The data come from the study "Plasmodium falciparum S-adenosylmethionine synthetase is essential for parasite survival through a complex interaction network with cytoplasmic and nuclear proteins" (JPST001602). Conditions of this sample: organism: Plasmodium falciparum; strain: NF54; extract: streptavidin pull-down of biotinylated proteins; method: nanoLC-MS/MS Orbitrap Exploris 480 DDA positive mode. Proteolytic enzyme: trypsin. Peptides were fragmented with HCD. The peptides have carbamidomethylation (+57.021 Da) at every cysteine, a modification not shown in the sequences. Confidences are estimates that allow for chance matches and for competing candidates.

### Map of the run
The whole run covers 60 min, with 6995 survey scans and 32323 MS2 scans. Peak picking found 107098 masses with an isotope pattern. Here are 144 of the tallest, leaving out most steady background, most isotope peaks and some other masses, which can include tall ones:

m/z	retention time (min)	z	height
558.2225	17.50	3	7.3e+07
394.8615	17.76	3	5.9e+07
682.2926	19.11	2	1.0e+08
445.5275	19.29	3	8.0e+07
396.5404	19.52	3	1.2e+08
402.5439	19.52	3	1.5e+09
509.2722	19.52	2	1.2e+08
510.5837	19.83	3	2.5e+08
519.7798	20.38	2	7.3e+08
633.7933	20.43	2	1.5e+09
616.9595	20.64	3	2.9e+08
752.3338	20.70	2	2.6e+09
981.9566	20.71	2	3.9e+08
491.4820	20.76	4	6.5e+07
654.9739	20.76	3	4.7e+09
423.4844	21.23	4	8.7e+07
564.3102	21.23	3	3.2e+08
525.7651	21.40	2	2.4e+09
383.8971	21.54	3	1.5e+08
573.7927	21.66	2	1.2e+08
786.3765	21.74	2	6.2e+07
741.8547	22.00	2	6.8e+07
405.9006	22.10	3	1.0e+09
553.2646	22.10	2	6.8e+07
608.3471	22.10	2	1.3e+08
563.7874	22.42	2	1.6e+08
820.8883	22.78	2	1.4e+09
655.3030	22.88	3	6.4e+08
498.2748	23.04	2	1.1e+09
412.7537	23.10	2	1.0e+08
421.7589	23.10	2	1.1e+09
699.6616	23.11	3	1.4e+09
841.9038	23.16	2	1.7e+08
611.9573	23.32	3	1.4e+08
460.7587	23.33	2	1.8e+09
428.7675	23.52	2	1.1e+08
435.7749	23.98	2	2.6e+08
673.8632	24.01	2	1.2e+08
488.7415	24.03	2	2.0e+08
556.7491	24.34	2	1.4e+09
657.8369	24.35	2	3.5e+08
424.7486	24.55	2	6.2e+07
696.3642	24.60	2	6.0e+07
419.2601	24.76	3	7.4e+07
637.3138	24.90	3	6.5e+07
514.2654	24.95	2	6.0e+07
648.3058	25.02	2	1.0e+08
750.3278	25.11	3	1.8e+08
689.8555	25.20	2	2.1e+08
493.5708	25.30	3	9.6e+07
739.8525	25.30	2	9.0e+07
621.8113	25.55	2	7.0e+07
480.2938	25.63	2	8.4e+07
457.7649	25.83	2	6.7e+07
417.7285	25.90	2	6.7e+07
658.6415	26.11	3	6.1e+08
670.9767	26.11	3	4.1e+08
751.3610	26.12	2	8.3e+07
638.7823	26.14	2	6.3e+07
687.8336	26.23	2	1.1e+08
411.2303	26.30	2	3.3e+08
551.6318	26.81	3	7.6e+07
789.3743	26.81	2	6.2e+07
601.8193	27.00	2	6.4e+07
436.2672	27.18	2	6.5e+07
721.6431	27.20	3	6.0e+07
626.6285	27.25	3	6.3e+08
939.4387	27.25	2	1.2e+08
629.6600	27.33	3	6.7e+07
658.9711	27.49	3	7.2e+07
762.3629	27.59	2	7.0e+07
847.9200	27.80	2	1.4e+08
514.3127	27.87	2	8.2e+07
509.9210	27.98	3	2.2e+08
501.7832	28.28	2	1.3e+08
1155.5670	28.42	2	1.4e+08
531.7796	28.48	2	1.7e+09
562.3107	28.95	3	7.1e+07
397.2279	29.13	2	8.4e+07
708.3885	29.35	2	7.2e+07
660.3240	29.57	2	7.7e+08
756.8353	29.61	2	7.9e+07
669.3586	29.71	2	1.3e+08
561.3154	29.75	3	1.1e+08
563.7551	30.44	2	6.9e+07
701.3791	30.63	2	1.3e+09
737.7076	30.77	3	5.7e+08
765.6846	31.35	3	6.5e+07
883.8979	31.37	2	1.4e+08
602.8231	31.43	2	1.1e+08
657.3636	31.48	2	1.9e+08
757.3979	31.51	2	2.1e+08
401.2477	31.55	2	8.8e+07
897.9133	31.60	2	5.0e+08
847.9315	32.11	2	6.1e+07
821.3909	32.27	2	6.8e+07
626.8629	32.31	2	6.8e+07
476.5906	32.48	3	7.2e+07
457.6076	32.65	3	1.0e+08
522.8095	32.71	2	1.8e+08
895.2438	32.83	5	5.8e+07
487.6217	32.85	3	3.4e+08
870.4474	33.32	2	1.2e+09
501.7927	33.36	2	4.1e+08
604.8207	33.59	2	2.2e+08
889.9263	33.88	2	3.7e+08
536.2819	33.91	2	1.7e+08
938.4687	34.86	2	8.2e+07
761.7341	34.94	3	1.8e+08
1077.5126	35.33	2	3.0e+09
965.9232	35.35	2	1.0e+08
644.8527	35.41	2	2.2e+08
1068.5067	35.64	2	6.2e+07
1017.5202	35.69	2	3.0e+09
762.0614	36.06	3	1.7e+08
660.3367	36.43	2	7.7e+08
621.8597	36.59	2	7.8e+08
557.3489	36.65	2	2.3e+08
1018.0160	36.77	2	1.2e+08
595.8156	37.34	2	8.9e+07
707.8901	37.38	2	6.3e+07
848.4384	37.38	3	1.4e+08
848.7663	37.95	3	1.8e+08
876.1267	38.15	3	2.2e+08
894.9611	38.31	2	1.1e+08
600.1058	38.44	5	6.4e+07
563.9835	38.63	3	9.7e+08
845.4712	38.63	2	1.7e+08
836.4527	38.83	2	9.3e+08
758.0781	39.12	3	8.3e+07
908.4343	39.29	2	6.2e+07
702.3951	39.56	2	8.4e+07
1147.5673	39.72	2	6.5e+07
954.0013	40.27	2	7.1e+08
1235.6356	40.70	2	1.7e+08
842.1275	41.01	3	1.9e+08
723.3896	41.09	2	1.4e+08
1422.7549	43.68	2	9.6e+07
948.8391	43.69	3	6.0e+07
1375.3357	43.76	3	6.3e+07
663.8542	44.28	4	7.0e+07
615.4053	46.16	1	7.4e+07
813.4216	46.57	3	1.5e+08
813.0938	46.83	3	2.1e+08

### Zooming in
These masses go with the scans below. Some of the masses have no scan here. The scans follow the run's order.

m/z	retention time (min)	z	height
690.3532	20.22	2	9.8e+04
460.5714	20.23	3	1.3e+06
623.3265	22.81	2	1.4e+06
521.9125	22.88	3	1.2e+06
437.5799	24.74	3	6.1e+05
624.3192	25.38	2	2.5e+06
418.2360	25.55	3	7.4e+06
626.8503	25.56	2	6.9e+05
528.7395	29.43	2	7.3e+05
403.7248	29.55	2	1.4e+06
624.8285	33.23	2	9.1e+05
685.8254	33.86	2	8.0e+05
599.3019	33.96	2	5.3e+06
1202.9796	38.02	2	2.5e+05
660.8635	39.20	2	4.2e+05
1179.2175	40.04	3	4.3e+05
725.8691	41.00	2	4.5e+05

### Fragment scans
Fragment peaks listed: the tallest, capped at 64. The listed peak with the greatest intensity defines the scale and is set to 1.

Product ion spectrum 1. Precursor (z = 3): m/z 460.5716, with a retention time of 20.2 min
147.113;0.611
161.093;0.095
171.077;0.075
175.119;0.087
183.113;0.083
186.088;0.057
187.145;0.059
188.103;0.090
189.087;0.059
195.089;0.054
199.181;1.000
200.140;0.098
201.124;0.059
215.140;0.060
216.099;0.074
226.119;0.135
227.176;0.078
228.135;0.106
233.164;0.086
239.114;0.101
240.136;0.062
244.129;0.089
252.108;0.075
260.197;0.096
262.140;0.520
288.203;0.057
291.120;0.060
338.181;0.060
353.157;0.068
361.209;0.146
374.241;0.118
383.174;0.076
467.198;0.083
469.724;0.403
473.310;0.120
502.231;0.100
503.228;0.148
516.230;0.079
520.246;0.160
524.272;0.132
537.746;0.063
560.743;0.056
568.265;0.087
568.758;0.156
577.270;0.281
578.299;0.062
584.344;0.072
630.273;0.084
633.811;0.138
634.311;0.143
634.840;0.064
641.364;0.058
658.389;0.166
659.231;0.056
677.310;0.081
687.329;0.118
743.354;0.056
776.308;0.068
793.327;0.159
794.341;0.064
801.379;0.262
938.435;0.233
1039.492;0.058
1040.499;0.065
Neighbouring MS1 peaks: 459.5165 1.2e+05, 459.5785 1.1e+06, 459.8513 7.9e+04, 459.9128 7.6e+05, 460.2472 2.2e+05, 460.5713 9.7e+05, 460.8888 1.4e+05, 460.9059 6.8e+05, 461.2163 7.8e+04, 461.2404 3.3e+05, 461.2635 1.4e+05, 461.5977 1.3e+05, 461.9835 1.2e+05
Ions assigned: y1 at 147.113; internal NT-CO at 188.103; a2 at 199.181; internal IN-CO at 200.140; internal NT at 216.099; b2 at 227.176; internal IN at 228.135; internal TH at 239.114; y2-H2O at 244.129; internal HN at 252.108; y2 at 262.140; b6-H2O^2 at 338.181; internal NTH at 353.157; y3 at 361.209; internal NTHN at 467.198; y7^2 at 469.724; y8^2 at 520.246; y4 at 524.272; y9-H2O^2 at 568.265; y9-NH3^2 at 568.758; y9^2 at 577.270; y10^2 at 633.811; y10^2+i at 634.311; y6 at 801.379; y7 at 938.435; y8 at 1039.492; y8+i at 1040.499
Sequence: LINTHNYYVDK
Estimated confidence: very strong, 99%
Could also be: nothing close

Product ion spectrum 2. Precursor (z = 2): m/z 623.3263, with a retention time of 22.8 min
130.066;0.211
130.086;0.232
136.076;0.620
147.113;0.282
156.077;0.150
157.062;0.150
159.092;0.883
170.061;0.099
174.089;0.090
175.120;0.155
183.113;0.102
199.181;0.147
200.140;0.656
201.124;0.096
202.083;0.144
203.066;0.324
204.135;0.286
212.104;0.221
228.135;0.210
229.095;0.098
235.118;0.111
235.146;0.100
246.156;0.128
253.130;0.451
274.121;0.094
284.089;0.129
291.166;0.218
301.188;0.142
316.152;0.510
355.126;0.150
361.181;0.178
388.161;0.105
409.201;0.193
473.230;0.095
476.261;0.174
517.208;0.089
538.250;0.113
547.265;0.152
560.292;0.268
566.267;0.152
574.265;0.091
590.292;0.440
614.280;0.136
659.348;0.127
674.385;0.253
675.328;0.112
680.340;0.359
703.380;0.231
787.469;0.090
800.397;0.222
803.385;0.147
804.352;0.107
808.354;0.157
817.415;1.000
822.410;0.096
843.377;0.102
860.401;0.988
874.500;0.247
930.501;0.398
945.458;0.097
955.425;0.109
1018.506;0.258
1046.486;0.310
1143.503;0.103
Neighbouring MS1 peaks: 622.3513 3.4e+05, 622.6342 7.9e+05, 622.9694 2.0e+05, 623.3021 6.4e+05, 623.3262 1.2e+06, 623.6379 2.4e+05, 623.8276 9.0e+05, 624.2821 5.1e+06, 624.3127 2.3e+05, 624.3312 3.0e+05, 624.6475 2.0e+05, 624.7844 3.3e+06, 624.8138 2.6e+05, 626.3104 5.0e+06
Ions assigned: y1-NH3 at 130.086; y1 at 147.113; b2 at 203.066; b3 at 316.152; y5 at 590.292; y6 at 703.380; y7-NH3 at 800.397; y7 at 817.415; y8 at 930.501
Sequence: SDIININNNTK
Estimated confidence: very strong, 99%
Could also be: nothing close
Probably mixed in: NSWGQQWGER, charge 2, m/z 624.28; its peaks: y1 at 175.120; b2 at 202.083; y3 at 361.181; b3 at 388.161; y4 at 547.265; y5 at 675.328; y6 at 803.385; y7 at 860.401; y8 at 1046.486

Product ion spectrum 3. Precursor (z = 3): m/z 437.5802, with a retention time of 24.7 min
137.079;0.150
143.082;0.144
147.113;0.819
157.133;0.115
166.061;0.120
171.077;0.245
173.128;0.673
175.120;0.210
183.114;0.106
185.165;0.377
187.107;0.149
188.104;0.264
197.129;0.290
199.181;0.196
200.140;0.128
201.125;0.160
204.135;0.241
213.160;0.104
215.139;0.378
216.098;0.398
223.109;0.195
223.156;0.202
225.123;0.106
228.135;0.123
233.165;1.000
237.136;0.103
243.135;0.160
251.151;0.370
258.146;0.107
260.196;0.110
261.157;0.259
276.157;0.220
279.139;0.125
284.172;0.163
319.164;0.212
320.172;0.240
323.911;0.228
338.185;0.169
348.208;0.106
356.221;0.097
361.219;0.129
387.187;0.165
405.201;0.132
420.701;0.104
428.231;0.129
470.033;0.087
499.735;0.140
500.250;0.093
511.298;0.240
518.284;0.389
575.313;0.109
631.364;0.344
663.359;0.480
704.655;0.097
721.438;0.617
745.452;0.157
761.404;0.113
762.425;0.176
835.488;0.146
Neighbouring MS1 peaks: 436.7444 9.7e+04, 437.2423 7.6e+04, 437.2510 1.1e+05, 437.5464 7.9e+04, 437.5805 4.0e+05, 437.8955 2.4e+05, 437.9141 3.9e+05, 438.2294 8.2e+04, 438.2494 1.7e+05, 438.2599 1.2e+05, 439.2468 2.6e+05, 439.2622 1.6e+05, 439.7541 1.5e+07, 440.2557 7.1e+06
Ions assigned: y1 at 147.113; a2 at 233.165; b2 at 261.157; y6^2 at 361.219; y4 at 511.298; y6 at 721.438; y7 at 835.488
Sequence: FINTNPIHINK
Estimated confidence: very strong, 98%
Could also be: nothing close

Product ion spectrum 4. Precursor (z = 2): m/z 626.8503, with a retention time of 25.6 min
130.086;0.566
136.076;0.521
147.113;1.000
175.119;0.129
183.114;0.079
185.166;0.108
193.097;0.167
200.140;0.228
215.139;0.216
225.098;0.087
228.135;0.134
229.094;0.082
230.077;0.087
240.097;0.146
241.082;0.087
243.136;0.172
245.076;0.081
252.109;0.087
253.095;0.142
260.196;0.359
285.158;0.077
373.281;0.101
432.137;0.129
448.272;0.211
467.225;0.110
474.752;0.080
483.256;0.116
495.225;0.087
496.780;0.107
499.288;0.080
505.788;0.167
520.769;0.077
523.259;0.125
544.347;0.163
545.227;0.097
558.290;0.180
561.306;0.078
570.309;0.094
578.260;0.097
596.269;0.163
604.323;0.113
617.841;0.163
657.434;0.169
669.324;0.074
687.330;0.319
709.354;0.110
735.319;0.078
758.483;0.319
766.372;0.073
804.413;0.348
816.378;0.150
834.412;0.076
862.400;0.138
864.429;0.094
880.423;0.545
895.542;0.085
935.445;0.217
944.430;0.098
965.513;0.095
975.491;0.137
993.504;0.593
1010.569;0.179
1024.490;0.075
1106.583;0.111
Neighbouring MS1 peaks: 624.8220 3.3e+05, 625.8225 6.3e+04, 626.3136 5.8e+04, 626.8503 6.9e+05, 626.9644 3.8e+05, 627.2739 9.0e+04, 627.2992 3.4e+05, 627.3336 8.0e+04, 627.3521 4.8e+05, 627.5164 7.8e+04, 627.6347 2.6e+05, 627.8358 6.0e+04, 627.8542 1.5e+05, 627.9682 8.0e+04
Ions assigned: y1-NH3 at 130.086; y1 at 147.113; internal NL-CO at 200.140; a2 at 215.139; internal DH-CO at 225.098; internal NL at 228.135; b2 at 243.136; internal ED at 245.076; internal DH at 253.095; y2 at 260.196; internal IGN at 285.158; y3 at 373.281; y8^2 at 448.272; a4 at 467.225; b4 at 495.225; y9-H2O^2 at 496.780; y9^2 at 505.788; y5 at 544.347; y10-H2O^2 at 561.306; y10^2 at 570.309; b5-H2O at 578.260; b5 at 596.269; p-H2O^2 at 617.841; y6 at 657.434; b6 at 709.354; y7 at 758.483; b7 at 766.372; b8-H2O at 862.400; b8 at 880.423; y8 at 895.542; a9 at 965.513; b9-H2O at 975.491; b9 at 993.504; y9 at 1010.569; b10 at 1106.583
Sequence: LEDHTIGNLIK
Estimated confidence: very strong, 99%
Could also be: nothing close

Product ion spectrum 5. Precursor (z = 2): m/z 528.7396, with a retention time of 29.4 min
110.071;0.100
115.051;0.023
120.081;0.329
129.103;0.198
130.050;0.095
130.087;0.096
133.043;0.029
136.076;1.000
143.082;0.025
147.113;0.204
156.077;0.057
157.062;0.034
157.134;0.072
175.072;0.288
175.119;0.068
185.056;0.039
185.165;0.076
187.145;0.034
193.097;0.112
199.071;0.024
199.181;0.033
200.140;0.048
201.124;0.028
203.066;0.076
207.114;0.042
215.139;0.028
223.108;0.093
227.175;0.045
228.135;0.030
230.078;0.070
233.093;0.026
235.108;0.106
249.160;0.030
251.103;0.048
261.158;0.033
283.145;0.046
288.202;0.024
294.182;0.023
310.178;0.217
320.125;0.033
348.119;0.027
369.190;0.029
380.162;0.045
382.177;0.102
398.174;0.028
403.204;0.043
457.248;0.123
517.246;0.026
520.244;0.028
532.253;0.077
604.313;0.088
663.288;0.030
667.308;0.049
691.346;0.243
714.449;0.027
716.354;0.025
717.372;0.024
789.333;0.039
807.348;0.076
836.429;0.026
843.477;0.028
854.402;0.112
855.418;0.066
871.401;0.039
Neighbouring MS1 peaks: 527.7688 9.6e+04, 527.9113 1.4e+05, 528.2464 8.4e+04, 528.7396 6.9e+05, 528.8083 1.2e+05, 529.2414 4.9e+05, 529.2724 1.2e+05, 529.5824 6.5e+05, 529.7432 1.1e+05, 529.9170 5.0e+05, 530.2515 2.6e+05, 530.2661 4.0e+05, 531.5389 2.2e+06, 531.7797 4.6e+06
Ions assigned: imm. F at 120.081; y1-H2O at 129.103; y1-NH3 at 130.087; imm. Y at 136.076; y1 at 147.113; a2 at 175.072; b2-H2O at 185.056; b2 at 203.066; internal SF-CO at 207.114; internal SY-CO at 223.108; internal SY-H2O at 233.093; internal SF at 235.108; internal SY at 251.103; y2 at 310.178; b3-H2O at 348.119; internal YSF-H2O at 380.162; internal SFF at 382.177; internal YSF at 398.174; y3 at 457.248; y4 at 604.313; y5 at 691.346; y6 at 854.402
Sequence: DSYSFFYK
Estimated confidence: very strong, 99%
Could also be: nothing close

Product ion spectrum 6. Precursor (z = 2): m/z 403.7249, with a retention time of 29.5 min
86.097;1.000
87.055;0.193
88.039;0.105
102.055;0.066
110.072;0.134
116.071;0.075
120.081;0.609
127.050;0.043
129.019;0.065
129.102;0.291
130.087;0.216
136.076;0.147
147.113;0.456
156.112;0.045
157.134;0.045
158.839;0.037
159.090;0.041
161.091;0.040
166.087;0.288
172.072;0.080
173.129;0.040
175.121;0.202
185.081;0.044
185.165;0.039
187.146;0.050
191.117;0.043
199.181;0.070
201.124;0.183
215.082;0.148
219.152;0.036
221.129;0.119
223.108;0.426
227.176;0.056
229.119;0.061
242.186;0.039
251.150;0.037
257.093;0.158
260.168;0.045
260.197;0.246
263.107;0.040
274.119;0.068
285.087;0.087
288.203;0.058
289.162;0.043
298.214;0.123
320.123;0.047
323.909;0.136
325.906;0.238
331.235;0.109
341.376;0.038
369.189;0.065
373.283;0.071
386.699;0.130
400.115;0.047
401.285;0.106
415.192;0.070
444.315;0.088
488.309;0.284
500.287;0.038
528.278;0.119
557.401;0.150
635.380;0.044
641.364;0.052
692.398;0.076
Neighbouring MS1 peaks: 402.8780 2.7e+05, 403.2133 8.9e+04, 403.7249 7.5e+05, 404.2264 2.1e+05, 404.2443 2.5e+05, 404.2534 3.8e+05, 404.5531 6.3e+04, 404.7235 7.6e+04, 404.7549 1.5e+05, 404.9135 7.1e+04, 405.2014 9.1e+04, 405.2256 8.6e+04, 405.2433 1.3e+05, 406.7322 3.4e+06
Ions assigned: imm. L/I at 86.097; a1 at 87.055; imm. D at 88.039; imm. F at 120.081; y1-H2O at 129.102; y1-NH3 at 130.087; y1 at 147.113; b2 at 172.072; y2-H2O at 242.186; y2 at 260.197; internal GFD at 320.123; y3 at 373.283; y4 at 488.309; y5 at 635.380; y6 at 692.398
Sequence: NGFDLLK
Estimated confidence: very strong, 99%
Could also be: nothing close

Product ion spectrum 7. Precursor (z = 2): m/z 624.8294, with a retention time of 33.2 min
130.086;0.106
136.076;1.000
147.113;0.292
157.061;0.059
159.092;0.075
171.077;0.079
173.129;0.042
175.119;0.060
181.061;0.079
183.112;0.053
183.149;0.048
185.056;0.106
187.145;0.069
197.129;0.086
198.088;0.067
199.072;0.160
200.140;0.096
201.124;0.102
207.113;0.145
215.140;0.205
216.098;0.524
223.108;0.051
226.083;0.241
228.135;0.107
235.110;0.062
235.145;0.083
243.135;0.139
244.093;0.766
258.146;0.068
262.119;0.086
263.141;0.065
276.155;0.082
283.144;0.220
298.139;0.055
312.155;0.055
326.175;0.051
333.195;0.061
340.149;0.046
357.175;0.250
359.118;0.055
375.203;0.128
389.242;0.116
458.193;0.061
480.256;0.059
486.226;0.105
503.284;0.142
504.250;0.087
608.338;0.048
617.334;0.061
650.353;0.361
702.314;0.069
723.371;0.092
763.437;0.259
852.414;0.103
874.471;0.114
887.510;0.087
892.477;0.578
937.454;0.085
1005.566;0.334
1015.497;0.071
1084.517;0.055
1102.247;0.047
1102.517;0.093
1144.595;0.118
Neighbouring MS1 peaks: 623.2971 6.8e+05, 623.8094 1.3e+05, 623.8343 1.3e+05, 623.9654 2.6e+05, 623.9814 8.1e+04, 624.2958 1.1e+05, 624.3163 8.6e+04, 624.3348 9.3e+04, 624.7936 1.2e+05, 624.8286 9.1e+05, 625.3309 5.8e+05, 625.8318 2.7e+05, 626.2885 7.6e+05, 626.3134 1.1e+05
Ions assigned: y1-NH3 at 130.086; y1 at 147.113; internal NL-CO at 200.140; internal EI-CO at 215.140; a2 at 216.098; b2-H2O at 226.083; internal NL at 228.135; internal EI at 243.135; b2 at 244.093; y2-H2O at 258.146; internal FN at 262.119; y2 at 276.155; b3-NH3 at 340.149; b3 at 357.175; internal IFN at 375.203; y3 at 389.242; b4 at 486.226; y4 at 503.284; internal EIFN at 504.250; y5 at 650.353; y6 at 763.437; y7-H2O at 874.471; y7 at 892.477; y8 at 1005.566
Sequence: NEIEIFNLEK
Estimated confidence: very strong, 99%
Could also be: nothing close

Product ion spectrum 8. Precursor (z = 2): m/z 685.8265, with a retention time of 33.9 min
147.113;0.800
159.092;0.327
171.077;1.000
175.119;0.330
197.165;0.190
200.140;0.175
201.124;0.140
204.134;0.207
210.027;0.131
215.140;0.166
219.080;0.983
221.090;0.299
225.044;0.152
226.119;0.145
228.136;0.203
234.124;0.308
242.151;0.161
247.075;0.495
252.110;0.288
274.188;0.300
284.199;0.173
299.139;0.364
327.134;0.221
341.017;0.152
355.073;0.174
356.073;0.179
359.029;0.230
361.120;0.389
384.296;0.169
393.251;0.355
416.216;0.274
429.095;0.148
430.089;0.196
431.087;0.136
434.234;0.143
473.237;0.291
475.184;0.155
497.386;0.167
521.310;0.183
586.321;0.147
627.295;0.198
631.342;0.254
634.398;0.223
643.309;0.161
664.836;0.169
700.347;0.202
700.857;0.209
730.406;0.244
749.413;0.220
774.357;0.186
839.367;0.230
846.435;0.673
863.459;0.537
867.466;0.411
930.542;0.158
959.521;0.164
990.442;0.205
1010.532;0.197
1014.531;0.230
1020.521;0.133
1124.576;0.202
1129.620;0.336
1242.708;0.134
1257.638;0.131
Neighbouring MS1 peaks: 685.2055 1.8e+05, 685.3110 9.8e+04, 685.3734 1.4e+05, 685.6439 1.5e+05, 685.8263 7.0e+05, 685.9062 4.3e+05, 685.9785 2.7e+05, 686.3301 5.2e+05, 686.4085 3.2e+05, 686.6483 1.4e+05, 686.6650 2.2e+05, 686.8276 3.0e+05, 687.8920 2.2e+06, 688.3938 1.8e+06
Ions assigned: y1 at 147.113; a2 at 219.080; b2 at 247.075; b3 at 361.120; y3 at 393.251; y4 at 521.310; y5 at 634.398; y6 at 749.413; y7-NH3 at 846.435; y7 at 863.459; y8 at 1010.532; y9 at 1124.576
Sequence: DMNFNDIQFVK
Estimated confidence: very strong, 99%
Could also be: nothing close
Probably mixed in: KLGILPYLGPDGK, charge 2, m/z 685.91; its peaks: y2 at 204.134; y4 at 416.216; y5 at 473.237; y6 at 586.321; y9 at 959.521; y11 at 1129.620; y12 at 1242.708

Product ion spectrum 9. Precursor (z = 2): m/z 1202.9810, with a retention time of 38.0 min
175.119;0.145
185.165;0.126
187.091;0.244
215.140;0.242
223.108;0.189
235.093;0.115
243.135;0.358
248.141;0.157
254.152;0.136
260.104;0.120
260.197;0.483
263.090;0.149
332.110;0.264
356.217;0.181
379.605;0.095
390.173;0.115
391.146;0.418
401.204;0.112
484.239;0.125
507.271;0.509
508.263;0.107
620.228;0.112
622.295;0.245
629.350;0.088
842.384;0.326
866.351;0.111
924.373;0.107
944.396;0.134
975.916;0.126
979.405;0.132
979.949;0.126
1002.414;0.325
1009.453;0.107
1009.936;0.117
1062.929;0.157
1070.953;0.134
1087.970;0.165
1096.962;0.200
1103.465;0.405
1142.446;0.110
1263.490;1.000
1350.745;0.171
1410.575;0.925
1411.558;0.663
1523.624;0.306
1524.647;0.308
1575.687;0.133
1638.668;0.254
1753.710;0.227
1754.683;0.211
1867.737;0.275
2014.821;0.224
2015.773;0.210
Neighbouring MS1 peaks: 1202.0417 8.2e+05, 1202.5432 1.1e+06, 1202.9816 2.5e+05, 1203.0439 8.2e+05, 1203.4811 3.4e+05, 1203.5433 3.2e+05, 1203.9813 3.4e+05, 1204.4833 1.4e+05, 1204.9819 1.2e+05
Ions assigned: y1 at 175.119; a2 at 235.093; b2 at 263.090; b3 at 391.146; y4 at 507.271; y5 at 622.295; y7 at 842.384; y8 at 1002.414; y17-H2O^2 at 1062.929; y9 at 1103.465; b9 at 1142.446; y10 at 1263.490; y11 at 1410.575; y12 at 1523.624; y13 at 1638.668; y14 at 1753.710; y15 at 1867.737; y16 at 2014.821
Sequence: MMQFNDDLFCTCGYDNAFR
Estimated confidence: very strong, 99%
Could also be: nothing close

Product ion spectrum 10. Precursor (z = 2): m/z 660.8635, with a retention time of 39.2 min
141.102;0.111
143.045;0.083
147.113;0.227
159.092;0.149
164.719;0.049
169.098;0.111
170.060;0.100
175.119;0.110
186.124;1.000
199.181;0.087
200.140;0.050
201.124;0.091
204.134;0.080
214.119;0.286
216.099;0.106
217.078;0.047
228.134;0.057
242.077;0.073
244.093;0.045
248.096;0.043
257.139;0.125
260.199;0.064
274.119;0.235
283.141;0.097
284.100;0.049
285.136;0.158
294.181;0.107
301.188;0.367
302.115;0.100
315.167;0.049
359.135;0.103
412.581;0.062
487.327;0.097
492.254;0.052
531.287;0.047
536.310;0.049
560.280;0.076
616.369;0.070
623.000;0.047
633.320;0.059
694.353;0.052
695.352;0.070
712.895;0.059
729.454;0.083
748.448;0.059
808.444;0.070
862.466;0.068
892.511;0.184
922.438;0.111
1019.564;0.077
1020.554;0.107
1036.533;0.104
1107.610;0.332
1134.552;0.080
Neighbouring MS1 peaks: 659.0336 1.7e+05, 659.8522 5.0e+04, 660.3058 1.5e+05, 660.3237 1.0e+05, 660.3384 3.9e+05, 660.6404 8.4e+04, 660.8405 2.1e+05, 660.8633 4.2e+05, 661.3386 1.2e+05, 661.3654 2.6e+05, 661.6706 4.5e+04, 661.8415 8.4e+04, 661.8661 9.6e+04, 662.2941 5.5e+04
Ions assigned: y1 at 147.113; a2 at 186.124; b2 at 214.119; y2 at 260.199; b3-H2O at 283.141; internal VSQ at 315.167; y4 at 487.327; y5 at 616.369; y6 at 729.454; y7 at 892.511; y9 at 1107.610
Sequence: NVSQYLENLLK
Estimated confidence: very strong, 99%
Could also be: nothing close

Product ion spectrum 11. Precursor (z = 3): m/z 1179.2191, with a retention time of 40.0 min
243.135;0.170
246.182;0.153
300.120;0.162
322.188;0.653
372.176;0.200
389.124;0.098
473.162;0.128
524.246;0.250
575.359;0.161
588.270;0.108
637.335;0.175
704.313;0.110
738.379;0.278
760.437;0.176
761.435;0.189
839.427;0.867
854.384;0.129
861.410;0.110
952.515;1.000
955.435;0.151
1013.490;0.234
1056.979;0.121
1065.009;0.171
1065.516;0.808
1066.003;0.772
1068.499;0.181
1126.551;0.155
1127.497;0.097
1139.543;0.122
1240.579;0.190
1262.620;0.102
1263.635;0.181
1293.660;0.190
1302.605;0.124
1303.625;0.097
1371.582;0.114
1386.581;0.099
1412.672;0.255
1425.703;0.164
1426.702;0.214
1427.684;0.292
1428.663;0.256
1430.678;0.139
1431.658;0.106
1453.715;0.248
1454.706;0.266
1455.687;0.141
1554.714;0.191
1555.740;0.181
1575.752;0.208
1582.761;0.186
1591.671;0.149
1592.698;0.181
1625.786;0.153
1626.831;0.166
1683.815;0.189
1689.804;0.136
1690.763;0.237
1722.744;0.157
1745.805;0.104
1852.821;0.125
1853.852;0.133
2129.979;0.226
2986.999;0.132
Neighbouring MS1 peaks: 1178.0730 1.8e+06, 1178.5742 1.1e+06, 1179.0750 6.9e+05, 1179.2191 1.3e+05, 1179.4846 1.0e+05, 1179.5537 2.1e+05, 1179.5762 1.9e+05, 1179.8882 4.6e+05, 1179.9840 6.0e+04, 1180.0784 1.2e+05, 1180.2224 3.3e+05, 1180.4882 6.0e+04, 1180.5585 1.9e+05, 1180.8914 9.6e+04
Ions assigned: b2 at 243.135; y2 at 322.188; b3 at 372.176; internal CNN at 389.124; y4 at 524.246; y5 at 637.335; y6 at 738.379; y7 at 839.427; y8 at 952.515; b8 at 1013.490; y11 at 1293.660; b12 at 1412.672; y12 at 1453.715; y12+i at 1454.706; b13 at 1575.752; y13 at 1582.761; y14 at 1683.815; b14 at 1689.804; b15 at 1852.821
Sequence: IEEIYVHEINGDYNYTECNNIITTLSDFR
Estimated confidence: very strong, 99%
Could also be: nothing close

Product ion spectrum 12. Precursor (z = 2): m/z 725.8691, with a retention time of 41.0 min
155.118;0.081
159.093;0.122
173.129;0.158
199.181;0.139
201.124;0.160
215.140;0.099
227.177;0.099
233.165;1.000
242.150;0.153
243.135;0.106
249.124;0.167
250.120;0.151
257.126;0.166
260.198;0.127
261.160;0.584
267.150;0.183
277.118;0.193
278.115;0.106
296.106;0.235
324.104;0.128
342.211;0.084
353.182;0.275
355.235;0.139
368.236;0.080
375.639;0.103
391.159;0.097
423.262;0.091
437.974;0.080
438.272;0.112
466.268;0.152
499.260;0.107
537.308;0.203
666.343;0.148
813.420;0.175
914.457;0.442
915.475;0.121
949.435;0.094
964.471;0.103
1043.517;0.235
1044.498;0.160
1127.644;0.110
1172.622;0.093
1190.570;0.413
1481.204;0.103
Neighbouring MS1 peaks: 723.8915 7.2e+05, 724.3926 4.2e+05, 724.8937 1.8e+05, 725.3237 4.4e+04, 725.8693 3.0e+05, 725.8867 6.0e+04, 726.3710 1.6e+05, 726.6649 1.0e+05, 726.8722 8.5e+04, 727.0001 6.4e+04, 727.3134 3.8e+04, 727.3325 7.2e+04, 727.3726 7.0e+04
Ions assigned: a2 at 233.165; internal TF at 249.124; internal NY-CO at 250.120; y2 at 260.198; b2 at 261.160; internal FE at 277.118; internal NY at 278.115; y3 at 423.262; y4 at 537.308; y5 at 666.343; y6 at 813.420; y7 at 914.457; y8 at 1043.517; y9 at 1190.570
Sequence: LFFETFENYIK
Estimated confidence: very strong, 99%
Could also be: nothing close

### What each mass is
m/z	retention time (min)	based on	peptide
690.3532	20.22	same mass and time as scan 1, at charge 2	LINTHNYYVDK
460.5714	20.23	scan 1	LINTHNYYVDK
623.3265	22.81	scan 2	SDIININNNTK
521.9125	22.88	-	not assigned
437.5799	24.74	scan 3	FINTNPIHINK
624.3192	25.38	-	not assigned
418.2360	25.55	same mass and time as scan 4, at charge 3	LEDHTIGNLIK
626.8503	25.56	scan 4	LEDHTIGNLIK
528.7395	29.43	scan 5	DSYSFFYK
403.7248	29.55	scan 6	NGFDLLK
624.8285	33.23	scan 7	NEIEIFNLEK
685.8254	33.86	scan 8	DMNFNDIQFVK
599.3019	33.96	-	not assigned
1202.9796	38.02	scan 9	MMQFNDDLFCTCGYDNAFR
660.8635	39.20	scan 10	NVSQYLENLLK
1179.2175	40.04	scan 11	IEEIYVHEINGDYNYTECNNIITTLSDFR
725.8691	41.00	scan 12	LFFETFENYIK